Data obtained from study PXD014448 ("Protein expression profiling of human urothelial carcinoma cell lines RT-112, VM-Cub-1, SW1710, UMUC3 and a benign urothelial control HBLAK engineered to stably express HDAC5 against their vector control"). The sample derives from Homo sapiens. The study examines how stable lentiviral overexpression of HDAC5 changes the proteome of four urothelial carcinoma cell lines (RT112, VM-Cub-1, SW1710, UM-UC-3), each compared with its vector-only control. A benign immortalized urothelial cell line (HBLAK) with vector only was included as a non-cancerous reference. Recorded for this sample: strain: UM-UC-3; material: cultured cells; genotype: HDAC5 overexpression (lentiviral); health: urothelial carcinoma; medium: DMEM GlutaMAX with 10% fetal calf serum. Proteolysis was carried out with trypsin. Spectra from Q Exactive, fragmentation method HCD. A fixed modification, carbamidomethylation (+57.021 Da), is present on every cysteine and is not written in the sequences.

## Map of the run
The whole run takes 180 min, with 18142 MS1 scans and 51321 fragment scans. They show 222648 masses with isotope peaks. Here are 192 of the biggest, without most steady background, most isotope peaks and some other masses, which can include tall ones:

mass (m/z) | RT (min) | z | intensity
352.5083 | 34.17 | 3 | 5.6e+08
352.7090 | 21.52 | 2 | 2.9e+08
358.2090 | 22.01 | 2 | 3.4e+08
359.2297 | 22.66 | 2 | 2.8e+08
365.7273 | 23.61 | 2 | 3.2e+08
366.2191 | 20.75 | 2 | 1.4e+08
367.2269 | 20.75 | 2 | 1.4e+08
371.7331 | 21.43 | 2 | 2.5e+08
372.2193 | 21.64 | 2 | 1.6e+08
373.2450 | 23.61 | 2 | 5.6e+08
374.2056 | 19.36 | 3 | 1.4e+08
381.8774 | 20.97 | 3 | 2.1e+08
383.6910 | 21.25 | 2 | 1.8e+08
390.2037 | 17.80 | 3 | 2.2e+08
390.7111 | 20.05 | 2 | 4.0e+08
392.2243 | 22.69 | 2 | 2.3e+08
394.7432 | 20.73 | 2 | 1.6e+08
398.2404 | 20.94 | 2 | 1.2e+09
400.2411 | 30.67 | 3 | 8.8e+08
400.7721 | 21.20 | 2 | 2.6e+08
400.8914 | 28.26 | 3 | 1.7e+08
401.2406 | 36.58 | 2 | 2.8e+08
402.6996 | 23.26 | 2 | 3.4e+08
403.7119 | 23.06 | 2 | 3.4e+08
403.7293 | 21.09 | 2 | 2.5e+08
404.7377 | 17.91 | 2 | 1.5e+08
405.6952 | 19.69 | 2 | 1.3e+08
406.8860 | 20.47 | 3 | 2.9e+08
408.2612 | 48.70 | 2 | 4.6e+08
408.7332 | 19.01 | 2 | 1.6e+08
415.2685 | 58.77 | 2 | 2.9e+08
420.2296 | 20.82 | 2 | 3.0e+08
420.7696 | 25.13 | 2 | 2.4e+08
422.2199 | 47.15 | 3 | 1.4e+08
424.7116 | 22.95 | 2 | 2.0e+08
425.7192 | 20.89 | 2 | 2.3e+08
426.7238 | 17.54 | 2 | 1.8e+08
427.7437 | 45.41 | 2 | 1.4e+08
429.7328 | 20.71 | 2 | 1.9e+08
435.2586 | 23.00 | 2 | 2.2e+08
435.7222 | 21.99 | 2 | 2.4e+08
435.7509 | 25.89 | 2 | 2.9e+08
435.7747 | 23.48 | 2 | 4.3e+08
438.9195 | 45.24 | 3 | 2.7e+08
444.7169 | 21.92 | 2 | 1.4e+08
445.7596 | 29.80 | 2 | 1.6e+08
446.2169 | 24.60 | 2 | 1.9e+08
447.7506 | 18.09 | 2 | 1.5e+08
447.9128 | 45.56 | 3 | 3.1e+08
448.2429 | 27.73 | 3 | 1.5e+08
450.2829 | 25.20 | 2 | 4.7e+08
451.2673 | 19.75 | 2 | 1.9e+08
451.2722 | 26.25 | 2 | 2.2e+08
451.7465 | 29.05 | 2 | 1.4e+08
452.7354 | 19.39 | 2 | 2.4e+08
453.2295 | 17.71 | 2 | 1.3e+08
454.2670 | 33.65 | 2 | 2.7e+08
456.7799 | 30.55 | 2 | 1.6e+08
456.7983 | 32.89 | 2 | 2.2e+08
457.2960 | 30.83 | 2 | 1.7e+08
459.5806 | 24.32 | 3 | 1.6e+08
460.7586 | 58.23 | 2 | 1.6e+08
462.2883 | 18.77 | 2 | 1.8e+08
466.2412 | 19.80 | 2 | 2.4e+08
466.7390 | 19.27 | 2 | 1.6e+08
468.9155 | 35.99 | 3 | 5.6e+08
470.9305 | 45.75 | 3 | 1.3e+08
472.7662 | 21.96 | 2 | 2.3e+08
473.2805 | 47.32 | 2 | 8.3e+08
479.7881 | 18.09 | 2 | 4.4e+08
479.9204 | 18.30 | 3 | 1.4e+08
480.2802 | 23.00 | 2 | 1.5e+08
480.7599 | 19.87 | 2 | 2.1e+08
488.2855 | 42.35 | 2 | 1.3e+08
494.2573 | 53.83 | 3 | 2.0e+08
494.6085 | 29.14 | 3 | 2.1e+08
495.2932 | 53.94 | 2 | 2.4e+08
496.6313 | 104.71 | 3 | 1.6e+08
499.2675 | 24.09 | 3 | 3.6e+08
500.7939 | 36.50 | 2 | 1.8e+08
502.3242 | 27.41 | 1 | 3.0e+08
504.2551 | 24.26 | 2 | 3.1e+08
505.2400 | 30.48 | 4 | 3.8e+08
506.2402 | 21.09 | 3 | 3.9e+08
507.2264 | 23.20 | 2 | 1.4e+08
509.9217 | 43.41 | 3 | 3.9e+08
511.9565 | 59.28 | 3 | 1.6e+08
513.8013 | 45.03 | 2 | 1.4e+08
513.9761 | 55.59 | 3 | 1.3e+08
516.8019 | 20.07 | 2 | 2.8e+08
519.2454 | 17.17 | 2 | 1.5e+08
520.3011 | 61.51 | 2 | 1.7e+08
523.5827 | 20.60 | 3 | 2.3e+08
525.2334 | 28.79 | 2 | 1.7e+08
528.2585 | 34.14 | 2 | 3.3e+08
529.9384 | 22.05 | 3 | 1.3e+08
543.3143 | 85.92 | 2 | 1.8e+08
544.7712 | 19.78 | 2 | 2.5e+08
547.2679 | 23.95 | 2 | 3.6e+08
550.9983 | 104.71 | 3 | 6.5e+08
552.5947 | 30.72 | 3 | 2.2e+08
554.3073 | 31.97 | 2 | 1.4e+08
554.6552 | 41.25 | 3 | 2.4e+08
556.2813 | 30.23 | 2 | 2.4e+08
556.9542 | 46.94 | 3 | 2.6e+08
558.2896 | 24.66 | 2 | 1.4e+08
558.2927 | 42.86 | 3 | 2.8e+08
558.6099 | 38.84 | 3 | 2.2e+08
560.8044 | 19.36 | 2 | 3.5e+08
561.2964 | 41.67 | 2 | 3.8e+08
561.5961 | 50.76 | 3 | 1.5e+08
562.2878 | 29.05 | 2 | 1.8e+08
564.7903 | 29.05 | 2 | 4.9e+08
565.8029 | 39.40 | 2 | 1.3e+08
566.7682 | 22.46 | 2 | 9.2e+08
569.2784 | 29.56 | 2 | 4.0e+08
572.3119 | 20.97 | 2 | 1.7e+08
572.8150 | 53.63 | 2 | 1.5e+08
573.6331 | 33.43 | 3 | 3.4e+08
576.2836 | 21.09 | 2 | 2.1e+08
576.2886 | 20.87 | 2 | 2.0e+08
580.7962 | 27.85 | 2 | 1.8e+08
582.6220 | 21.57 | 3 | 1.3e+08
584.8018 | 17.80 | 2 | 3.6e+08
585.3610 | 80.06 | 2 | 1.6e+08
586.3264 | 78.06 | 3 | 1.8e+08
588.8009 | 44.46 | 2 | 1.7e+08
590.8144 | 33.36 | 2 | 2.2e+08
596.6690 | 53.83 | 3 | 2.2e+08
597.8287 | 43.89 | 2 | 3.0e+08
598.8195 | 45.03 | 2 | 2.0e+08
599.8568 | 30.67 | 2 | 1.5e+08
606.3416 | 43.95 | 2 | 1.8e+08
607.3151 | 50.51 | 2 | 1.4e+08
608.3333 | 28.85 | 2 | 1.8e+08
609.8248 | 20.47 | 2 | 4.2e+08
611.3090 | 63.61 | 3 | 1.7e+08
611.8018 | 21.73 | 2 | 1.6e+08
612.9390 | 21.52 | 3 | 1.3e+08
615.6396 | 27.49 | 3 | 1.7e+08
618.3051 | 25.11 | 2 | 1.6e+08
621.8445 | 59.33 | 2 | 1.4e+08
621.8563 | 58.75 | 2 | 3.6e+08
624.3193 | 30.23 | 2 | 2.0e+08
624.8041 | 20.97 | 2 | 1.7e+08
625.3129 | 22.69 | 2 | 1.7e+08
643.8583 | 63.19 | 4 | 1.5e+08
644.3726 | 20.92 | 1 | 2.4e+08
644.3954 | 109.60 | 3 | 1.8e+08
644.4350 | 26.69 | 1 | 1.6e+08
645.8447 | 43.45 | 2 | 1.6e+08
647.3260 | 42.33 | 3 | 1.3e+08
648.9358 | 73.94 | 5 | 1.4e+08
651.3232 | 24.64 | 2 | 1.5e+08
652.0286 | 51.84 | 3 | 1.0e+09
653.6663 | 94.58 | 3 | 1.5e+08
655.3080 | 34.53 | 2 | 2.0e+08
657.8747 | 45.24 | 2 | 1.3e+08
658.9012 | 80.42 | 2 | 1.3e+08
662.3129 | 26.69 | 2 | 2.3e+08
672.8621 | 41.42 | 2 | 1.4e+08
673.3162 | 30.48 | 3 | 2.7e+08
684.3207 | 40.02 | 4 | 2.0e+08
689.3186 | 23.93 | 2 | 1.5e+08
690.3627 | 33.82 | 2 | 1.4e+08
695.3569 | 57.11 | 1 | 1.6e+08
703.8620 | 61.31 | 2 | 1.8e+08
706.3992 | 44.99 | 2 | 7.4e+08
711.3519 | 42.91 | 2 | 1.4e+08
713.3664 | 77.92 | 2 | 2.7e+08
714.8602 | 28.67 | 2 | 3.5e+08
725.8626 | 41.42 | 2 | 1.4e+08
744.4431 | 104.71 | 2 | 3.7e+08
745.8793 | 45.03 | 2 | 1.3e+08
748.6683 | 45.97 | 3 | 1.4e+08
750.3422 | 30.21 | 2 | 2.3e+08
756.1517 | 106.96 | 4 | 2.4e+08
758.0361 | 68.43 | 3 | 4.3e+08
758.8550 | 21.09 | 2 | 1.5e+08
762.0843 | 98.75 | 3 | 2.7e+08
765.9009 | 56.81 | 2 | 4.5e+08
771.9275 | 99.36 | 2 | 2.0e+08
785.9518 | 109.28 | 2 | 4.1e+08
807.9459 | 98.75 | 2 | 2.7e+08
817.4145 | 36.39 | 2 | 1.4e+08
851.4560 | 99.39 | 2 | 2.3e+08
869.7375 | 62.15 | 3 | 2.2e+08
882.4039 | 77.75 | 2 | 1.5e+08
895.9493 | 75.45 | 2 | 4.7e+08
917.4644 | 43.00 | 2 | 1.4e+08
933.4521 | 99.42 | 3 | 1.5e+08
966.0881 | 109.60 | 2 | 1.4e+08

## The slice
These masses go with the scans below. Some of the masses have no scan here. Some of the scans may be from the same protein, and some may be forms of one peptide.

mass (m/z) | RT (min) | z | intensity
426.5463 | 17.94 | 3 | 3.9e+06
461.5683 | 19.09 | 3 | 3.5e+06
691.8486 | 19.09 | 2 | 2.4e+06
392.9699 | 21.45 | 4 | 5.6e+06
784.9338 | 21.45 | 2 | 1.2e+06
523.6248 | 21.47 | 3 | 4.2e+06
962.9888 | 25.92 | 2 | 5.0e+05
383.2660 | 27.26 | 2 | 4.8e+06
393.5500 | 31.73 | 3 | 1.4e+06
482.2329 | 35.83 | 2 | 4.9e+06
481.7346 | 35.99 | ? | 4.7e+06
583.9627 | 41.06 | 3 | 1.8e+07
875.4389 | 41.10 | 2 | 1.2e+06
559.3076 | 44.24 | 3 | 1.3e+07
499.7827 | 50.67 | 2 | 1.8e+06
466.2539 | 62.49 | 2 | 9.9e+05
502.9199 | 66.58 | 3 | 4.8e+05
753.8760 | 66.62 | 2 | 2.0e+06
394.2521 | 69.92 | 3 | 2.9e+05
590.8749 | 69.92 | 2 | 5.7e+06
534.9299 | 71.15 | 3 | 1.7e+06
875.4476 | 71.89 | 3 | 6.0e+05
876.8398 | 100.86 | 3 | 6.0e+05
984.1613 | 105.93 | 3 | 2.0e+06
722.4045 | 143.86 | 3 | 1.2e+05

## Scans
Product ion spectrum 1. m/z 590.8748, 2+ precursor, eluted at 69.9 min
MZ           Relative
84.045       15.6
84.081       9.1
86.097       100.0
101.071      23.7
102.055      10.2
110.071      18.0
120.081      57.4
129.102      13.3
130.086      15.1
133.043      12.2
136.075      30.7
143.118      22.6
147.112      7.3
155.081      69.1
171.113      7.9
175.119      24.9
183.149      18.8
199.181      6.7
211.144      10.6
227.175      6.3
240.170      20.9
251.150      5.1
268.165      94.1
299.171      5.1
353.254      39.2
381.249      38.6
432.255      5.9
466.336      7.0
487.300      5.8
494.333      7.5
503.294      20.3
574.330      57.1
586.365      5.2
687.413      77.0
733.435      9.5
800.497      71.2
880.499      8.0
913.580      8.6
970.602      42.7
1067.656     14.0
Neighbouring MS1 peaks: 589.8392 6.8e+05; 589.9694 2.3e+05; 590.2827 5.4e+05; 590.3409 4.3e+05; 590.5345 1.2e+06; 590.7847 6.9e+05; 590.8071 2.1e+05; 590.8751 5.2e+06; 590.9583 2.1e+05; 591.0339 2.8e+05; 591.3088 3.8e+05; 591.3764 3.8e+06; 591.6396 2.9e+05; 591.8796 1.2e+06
First choice: IPGIIIAASAVR
Match probability: 99%
From: DNA replication licensing factor MCM5 (MCM5, P33992)
Annotated peaks: immonium L/I at 86.097 | b3 at 268.165 | y7 at 687.413 | y8 at 800.497 | internal PG at 155.081 | y6 at 574.330 | y10 at 970.602 | a4 at 353.254 | b4 at 381.249 | y1 at 175.119 | a3 at 240.170 | y5 at 503.294 | a2 at 183.149 | y11 at 1067.656 | b2 at 211.144 | y9 at 913.580 | b5 at 494.333 | a5 at 466.336 | internal II-CO at 199.181 | internal II at 227.175 | y4 at 432.255
Probable co-eluting peptide: AVQFFVQALR [z=2] - b2 at 171.113 | b3 at 299.171 | y4 at 487.300 | y5 at 586.365 | y6 at 733.435 | y7 at 880.499

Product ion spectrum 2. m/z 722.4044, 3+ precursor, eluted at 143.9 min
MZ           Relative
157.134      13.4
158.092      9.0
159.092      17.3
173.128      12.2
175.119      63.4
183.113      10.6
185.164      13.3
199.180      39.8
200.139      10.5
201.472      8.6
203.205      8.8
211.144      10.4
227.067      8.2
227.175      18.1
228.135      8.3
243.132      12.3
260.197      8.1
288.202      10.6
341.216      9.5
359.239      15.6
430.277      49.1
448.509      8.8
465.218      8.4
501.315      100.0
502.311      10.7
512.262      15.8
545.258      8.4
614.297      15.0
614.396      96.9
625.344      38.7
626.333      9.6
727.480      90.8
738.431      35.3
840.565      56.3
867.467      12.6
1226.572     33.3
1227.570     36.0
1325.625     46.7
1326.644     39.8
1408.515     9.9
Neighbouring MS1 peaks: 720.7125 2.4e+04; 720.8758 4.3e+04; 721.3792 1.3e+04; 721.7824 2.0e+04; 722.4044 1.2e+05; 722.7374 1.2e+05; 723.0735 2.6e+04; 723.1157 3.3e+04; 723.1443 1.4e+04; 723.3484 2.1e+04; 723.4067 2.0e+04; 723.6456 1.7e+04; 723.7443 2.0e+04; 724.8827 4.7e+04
First choice: IHFGGLIEEDDVILLAAALR
Match probability: 99%
From: Monofunctional C1-tetrahydrofolate synthase, mitochondrial (MTHFD1L, Q6UB35)
Annotated peaks: y5 at 501.315 | y6 at 614.396 | y7 at 727.480 | y1 at 175.119 | y8 at 840.565 | y4 at 430.277 | b12 at 1325.625 | internal LI-CO at 199.180 | b6 at 625.344 | b11 M+1 at 1227.570 | b7 at 738.431 | b11 at 1226.572 | internal LI at 227.175 | b5 at 512.262 | y3 at 359.239 | b8 at 867.467 | internal IE at 243.132 | y2 at 288.202 | internal GGLI at 341.216 | y1-NH3 at 158.092 | internal GGL at 228.135

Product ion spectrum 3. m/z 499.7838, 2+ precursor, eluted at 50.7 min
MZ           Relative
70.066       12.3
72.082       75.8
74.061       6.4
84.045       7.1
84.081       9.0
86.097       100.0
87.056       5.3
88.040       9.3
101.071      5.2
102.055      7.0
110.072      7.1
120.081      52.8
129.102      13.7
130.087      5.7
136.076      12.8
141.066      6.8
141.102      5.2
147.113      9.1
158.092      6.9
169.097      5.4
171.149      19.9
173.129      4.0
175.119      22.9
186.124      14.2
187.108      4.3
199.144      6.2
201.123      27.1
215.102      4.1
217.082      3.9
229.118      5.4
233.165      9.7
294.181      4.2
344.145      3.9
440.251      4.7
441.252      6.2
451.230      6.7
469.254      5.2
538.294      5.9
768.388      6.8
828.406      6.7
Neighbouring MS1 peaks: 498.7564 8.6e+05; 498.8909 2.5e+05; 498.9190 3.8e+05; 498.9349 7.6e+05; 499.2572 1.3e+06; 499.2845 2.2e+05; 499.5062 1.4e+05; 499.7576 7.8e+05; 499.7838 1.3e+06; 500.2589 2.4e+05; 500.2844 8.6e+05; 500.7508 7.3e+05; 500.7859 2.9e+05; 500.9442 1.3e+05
First choice: IFYVDTLK
Match probability: 60%
Other contenders: something else (confidence 40%)
From: WD repeat-containing protein 3 (WDR3, Q9UNX4), if the peptide is right
Annotated peaks: immonium L/I at 86.097 | immonium V at 72.082 | immonium F at 120.081 | y1-H2O at 129.102 | immonium Y at 136.076 | a2 at 233.165 | immonium D at 88.040 | y1 at 147.113 | immonium K-NH3 at 84.081 | immonium T at 74.061 | y1-NH3 at 130.087 | internal VD-CO at 187.108 | internal VD at 215.102 | internal DT at 217.082

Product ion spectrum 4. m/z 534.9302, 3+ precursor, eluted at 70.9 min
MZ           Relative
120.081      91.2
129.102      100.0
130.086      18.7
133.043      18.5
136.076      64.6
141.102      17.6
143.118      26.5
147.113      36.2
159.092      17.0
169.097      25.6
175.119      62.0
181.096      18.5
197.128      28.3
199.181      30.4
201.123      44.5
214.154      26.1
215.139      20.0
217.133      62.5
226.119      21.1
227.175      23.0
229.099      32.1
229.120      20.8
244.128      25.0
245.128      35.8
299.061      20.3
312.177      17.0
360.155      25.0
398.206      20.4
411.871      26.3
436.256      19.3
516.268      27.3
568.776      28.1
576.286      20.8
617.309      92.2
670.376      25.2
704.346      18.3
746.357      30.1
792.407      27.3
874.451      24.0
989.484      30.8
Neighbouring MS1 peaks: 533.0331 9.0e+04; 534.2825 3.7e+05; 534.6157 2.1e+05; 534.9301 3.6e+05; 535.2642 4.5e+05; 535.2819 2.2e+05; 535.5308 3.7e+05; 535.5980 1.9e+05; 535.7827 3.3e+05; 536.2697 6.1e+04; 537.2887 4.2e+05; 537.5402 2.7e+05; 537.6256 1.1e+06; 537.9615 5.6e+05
First choice: no peptide assigned

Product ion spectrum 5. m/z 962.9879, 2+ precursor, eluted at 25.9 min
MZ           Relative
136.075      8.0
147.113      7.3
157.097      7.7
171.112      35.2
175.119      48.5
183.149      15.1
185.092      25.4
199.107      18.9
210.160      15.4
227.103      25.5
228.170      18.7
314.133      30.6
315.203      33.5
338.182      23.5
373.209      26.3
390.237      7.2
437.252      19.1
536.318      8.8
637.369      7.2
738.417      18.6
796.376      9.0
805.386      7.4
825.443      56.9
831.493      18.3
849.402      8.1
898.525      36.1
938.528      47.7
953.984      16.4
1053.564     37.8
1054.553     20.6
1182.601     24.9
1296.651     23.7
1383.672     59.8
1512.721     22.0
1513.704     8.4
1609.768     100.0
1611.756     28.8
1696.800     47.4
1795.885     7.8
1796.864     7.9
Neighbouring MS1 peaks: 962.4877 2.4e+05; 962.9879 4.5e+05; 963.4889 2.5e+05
First choice: no reliable match

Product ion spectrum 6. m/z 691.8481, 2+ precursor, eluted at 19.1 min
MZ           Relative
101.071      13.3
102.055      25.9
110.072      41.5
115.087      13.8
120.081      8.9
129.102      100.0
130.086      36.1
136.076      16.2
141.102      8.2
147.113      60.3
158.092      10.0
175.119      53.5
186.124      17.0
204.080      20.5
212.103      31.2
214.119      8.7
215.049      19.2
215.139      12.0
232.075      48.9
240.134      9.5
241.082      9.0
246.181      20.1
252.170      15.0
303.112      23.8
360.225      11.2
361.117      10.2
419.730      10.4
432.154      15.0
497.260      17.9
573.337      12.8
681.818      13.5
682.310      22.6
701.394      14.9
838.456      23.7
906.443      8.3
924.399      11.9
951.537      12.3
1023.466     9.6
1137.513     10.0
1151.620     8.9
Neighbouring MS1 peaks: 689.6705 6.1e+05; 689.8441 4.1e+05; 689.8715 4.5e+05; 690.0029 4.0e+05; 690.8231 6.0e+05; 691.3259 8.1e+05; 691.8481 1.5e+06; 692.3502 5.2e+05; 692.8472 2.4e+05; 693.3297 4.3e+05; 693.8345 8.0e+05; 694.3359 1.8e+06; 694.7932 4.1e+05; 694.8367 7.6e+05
First choice: ACAELHQNVNVK
Match probability: 99%
From: Vacuolar protein sorting-associated protein 35 (VPS35, Q96QK1)
Annotated peaks: y1-H2O at 129.102 | y1 at 147.113 | b2 at 232.075 | immonium H at 110.072 | y1-NH3 at 130.086 | immonium E at 102.055 | b3 at 303.112 | y7 at 838.456 | a2 at 204.080 | y2 at 246.181 | internal NV-CO at 186.124 | b4 at 432.154 | y6 at 701.394 | immonium Q at 101.071 | y5 at 573.337 | y8 at 951.537 | b8 at 924.399 | y3 at 360.225 | y7^2 at 419.730 | internal CAE at 361.117 | b10 at 1137.513 | b9 at 1023.466 | y10 at 1151.620 | internal NV at 214.119

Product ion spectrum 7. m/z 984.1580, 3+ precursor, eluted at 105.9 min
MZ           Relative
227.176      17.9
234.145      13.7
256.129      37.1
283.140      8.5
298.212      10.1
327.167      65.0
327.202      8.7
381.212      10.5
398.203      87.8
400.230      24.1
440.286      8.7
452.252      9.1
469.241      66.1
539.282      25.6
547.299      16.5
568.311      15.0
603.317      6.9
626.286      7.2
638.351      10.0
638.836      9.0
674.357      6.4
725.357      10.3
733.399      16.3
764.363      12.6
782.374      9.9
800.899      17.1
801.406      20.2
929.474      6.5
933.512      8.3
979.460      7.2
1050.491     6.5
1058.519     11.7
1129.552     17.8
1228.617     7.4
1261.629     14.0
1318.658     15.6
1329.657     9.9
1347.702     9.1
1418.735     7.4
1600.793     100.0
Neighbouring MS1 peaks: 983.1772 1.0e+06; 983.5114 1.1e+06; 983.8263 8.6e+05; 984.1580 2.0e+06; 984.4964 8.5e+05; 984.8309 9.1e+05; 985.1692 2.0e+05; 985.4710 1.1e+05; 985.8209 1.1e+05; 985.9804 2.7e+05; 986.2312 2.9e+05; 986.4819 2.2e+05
First choice: unknown

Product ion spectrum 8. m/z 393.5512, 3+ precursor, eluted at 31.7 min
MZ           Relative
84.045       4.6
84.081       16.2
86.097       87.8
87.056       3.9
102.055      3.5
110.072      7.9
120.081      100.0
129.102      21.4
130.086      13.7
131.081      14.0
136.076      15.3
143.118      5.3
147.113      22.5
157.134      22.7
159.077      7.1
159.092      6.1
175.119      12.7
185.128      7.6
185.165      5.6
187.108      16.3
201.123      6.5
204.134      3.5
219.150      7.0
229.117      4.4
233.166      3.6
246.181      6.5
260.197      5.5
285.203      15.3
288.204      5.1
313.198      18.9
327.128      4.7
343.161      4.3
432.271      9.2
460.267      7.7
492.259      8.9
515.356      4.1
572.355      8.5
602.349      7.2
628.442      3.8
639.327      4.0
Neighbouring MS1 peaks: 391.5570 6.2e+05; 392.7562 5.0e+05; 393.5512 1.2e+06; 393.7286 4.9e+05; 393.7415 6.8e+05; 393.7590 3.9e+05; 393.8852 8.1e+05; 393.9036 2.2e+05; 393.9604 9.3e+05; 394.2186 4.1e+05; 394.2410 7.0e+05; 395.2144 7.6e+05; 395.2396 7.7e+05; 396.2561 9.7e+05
First choice: RGVFPDNFVK
Match probability: 90%
From: SH3 domain-containing kinase-binding protein 1 (SH3KBP1, Q96B97)
Annotated peaks: immonium F at 120.081 | y1 at 147.113 | y1-H2O at 129.102 | b3 at 313.198 | immonium K-NH3 at 84.081 | a3 at 285.203 | y1-NH3 at 130.086 | a4 at 432.271 | b4 at 460.267 | y2 at 246.181 | internal PDN at 327.128 | immonium N at 87.056

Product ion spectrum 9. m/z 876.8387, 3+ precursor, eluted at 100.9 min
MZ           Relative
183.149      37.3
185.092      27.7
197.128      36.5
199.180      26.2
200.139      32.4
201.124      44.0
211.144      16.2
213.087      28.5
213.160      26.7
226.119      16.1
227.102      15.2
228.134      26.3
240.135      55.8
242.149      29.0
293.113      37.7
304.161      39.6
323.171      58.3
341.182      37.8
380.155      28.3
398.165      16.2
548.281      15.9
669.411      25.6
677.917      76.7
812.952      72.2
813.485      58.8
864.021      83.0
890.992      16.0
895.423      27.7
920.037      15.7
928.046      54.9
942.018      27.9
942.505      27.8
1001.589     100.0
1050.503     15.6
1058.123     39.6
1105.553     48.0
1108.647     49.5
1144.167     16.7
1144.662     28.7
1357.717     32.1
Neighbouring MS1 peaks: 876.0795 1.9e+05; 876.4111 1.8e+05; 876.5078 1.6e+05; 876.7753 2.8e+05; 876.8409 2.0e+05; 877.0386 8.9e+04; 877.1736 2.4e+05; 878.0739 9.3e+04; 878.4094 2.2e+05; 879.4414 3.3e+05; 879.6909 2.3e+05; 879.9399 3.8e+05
First choice: TAPAATLFQTSALPPALLRPAPGPIR isolated at M+1
Match probability: 90%
From: Zinc finger protein 385D (ZNF385D, Q9H6B1)
Annotated peaks: y19^2 at 1001.589 | y17^2 at 864.021 | y13^2 at 677.917 | y16^2 at 813.485 | b4-H2O at 323.171 | internal APA at 240.135 | y18^2 at 928.046 | y21^2 at 1108.647 | y20^2 at 1058.123 | b4 at 341.182 | internal LP-CO at 183.149 | a3 at 242.149 | y22^2 M+1 at 1144.662 | y13-NH3^2 at 669.411 | y22^2 at 1144.167 | internal LP at 211.144 | internal APG at 226.119

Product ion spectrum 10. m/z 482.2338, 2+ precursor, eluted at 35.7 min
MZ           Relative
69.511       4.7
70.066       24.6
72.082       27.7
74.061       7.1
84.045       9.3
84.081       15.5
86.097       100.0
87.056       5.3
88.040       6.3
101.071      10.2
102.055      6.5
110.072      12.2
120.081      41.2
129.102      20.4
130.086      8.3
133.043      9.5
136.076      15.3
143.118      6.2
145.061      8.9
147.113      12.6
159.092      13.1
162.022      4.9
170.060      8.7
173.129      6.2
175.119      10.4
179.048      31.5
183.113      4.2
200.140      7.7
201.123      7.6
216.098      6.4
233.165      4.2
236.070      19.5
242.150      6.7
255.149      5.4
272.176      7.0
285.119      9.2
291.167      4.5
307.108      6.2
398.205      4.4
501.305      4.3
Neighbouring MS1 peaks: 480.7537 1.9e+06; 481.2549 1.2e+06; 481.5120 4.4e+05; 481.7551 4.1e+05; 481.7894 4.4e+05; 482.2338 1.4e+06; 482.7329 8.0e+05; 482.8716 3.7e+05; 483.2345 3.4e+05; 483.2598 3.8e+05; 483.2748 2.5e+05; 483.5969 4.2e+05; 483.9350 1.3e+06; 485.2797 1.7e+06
First choice: SGASILQAGC
Match probability: 99%
From: Thioredoxin reductase 1, cytoplasmic (TXNRD1, Q16881)
Annotated peaks: immonium L/I at 86.097 | y1 at 179.048 | y2 at 236.070 | immonium Q at 101.071 | immonium C(cam) at 133.043 | immonium Q-NH3 at 84.045 | b4-H2O at 285.119 | b2 at 145.061 | b3 at 216.098 | y3 at 307.108 | b5-H2O at 398.205

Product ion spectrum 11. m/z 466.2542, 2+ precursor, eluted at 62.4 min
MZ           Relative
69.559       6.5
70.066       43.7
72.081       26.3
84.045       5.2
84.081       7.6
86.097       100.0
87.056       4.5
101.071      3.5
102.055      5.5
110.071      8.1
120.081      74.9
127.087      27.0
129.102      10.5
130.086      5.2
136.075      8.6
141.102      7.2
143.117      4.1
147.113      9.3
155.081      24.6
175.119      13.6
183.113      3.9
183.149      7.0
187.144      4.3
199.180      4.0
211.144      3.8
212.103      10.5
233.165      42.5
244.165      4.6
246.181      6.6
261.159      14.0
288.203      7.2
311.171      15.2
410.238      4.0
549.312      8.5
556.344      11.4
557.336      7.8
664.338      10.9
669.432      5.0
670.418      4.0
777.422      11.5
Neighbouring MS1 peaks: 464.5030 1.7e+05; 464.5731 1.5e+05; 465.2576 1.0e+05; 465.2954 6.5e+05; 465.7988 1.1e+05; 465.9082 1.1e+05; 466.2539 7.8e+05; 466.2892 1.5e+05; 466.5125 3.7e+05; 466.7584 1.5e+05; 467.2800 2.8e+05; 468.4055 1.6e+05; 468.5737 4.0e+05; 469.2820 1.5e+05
First choice: GPLDNFLR
Match probability: 99%
From: Chromatin assembly factor 1 subunit A (CHAF1A, Q13111)
Annotated peaks: immonium L/I at 86.097 | immonium F at 120.081 | immonium P at 70.066 | internal FL-CO at 233.165 | a2 at 127.087 | b2 at 155.081 | internal FL at 261.159 | y1 at 175.119 | y6 at 777.422 | y5 at 664.338 | y4 at 549.312 | y2 at 288.203 | internal PL-CO at 183.149 | immonium N at 87.056 | internal PL at 211.144

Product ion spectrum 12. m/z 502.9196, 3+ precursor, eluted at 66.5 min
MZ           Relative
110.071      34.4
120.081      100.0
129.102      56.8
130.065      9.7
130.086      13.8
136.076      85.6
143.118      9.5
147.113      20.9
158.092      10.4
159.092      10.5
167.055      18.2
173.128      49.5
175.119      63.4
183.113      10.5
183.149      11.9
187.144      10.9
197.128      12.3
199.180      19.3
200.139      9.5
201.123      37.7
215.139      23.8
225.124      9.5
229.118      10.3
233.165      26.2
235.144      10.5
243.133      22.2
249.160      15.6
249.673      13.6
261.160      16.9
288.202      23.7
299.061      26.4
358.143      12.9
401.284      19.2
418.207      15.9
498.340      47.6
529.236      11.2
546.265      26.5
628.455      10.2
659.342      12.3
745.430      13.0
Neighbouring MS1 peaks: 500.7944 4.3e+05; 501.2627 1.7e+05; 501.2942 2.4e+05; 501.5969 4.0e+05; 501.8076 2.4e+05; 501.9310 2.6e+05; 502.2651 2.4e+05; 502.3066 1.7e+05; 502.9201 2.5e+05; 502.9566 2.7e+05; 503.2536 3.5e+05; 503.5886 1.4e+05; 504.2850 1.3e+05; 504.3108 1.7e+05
First choice: ELYLEEALQNER
Match probability: 90%
From: Ethylmalonyl-CoA decarboxylase (ECHDC1, Q9NTX5)
Annotated peaks: immonium Y at 136.076 | y1 at 175.119 | y4 at 546.265 | a2 at 215.139 | b2 at 243.133 | y3 at 418.207 | y5 at 659.342 | y4-NH3 at 529.236 | y1-NH3 at 158.092 | b2-H2O at 225.124

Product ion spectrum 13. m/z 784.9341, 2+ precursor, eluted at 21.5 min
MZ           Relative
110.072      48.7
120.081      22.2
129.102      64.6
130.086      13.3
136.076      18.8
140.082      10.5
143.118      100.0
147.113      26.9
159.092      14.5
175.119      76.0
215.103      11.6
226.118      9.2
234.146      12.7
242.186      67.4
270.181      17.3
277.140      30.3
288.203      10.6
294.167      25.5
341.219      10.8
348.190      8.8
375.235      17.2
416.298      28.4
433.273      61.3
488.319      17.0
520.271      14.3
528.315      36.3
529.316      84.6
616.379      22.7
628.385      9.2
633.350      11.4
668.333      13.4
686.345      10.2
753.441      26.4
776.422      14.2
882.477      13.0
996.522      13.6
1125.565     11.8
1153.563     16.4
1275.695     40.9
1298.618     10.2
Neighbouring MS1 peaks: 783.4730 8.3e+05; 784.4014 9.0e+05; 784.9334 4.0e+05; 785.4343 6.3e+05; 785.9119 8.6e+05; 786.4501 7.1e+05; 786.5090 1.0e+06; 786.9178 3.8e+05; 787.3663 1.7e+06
First choice: HRPELIEYDKLR
Match probability: 99%
From: Alpha-actinin-4 (ACTN4, O43707)
Annotated peaks: y1 at 175.119 | immonium H at 110.072 | y10 at 1275.695 | b2-NH3 at 277.140 | y3 at 416.298 | b2 at 294.167 | immonium Y at 136.076 | b9 at 1153.563 | prec-NH3^2 at 776.422 | a9 at 1125.565 | b5 at 633.350 | y2 at 288.203

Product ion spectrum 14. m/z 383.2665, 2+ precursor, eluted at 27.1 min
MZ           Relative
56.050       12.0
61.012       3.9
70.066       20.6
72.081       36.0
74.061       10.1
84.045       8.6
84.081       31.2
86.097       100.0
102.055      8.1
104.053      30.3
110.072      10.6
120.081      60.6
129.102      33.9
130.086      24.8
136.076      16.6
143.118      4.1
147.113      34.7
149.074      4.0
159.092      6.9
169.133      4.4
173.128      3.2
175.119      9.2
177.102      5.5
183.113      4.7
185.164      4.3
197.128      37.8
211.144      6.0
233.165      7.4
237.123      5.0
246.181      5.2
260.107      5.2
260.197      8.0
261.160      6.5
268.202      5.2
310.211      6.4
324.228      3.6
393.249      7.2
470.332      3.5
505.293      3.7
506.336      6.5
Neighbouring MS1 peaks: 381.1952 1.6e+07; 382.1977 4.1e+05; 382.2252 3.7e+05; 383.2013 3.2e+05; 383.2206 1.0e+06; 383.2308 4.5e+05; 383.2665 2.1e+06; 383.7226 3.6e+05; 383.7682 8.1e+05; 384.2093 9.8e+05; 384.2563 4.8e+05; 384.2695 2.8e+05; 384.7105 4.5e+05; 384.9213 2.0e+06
First choice: VPVLIPK
Match probability: 80%
Other contenders: something else (confidence 20%)
From: Titin (TTN, Q8WZ42), if the peptide is right
Annotated peaks: immonium L/I at 86.097 | b2 at 197.128 | immonium V at 72.081 | y1 at 147.113 | y1-H2O at 129.102 | immonium K-NH3 at 84.081 | y1-NH3 at 130.086 | immonium P at 70.066 | internal PVL at 310.211 | internal IP at 211.144 | a3 at 268.202 | a2 at 169.133 | internal LIP at 324.228 | y4 at 470.332

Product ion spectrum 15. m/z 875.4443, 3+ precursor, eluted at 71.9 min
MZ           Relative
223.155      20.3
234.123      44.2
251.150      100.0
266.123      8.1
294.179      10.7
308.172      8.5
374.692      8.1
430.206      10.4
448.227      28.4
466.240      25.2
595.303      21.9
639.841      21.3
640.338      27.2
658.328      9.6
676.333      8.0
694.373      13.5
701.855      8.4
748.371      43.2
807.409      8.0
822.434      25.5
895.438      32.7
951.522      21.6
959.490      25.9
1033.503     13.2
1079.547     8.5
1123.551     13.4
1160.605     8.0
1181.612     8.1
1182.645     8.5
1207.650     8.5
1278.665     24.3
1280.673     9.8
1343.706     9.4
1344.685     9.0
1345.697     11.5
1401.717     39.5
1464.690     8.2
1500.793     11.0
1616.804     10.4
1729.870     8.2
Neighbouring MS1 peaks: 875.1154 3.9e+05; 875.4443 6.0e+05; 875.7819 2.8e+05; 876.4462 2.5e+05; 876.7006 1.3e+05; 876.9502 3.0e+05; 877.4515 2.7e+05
First choice: LHGGTPANFLDVGGGATVHQVTEAFK isolated at M+1
Match probability: 90%
From: Succinate--CoA ligase [ADP-forming] subunit beta, mitochondrial (SUCLA2, Q9P2R7)
Annotated peaks: b2 at 251.150 | b8 at 748.371 | y14 at 1401.717 | b9 at 895.438 | b9^2 at 448.227 | y8 at 959.490 | y7 at 822.434 | b5 at 466.240 | y5 at 595.303 | a2 at 223.155 | y6 at 694.373 | b11 at 1123.551 | y13 M+1 at 1345.697 | y15 at 1500.793 | y2 at 294.179 | internal PANF at 430.206 | y13 at 1344.685 | b3 at 308.172 | y21^2 at 1079.547 | b8^2 at 374.692 | internal HQ at 266.123

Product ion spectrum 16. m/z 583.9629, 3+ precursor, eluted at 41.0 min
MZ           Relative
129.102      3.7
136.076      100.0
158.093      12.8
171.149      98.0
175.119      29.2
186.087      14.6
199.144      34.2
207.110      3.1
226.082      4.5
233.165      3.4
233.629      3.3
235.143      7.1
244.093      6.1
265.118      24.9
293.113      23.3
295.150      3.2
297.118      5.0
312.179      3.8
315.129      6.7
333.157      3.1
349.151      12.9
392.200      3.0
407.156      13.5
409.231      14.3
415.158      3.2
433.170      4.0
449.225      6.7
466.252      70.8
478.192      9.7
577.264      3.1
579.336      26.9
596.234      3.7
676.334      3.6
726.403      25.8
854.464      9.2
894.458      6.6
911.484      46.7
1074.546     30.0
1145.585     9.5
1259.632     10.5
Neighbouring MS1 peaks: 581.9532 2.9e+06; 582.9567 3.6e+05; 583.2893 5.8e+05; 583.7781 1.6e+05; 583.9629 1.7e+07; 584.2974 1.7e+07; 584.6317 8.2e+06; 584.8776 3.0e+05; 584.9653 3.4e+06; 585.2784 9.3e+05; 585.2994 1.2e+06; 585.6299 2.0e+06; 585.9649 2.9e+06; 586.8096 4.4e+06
First choice: VVYENAYGQFIGPHR
Match probability: 99%
From: Thioredoxin reductase 1, cytoplasmic (TXNRD1, Q16881)
Annotated peaks: immonium Y at 136.076 | a2 at 171.149 | y4 at 466.252 | y8 at 911.484 | b2 at 199.144 | y9 at 1074.546 | y1 at 175.119 | y5 at 579.336 | y6 at 726.403 | internal YE-CO at 265.118 | internal YE at 293.113 | internal NA at 186.087 | y3 at 409.231 | internal YEN at 407.156 | internal NAY at 349.151 | y1-NH3 at 158.093 | y11 at 1259.632 | internal YENA at 478.192 | y10 at 1145.585 | y7 at 854.464 | y4-NH3 at 449.225 | internal ENA at 315.129 | y8-NH3 at 894.458 | internal EN at 244.093 | internal ENA-H2O at 297.118 | internal EN-H2O at 226.082 | y2 at 312.179 | b6 at 676.334 | y4^2 at 233.629 | y2-NH3 at 295.150 | internal GQF at 333.157 | y3-NH3 at 392.200

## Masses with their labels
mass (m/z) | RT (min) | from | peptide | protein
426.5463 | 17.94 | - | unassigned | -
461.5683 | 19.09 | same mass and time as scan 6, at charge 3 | ACAELHQNVNVK | VPS35
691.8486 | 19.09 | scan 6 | ACAELHQNVNVK | VPS35
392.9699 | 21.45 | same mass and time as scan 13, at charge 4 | HRPELIEYDKLR | ACTN4
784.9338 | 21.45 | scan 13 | HRPELIEYDKLR | ACTN4
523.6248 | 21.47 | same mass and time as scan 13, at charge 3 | HRPELIEYDKLR | ACTN4
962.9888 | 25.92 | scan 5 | unassigned | -
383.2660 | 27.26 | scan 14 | VPVLIPK (uncertain) | TTN, if the peptide is right
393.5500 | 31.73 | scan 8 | RGVFPDNFVK | SH3KBP1
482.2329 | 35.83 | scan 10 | SGASILQAGC | TXNRD1
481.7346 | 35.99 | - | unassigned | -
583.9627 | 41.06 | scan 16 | VVYENAYGQFIGPHR | TXNRD1
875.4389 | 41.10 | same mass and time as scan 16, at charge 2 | VVYENAYGQFIGPHR | TXNRD1
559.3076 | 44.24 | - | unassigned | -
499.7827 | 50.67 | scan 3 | IFYVDTLK (uncertain) | WDR3, if the peptide is right
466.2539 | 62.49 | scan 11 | GPLDNFLR | CHAF1A
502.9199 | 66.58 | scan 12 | ELYLEEALQNER | ECHDC1
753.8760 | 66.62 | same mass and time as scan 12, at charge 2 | ELYLEEALQNER | ECHDC1
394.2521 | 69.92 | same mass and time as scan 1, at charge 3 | IPGIIIAASAVR | MCM5
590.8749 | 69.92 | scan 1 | IPGIIIAASAVR | MCM5
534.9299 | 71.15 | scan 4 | unassigned | -
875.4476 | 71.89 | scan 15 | LHGGTPANFLDVGGGATVHQVTEAFK isolated at M+1 | SUCLA2
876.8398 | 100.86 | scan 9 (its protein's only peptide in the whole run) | TAPAATLFQTSALPPALLRPAPGPIR isolated at M+1 | ZNF385D (rests on one peptide)
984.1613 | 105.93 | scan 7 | unassigned | -
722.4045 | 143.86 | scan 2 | IHFGGLIEEDDVILLAAALR | MTHFD1L

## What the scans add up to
- Scans 10 and 16: 2 peptides of Thioredoxin reductase 1, cytoplasmic (TXNRD1, Q16881). These scans cover residues 275-289 and 638-647 of its 649 residues.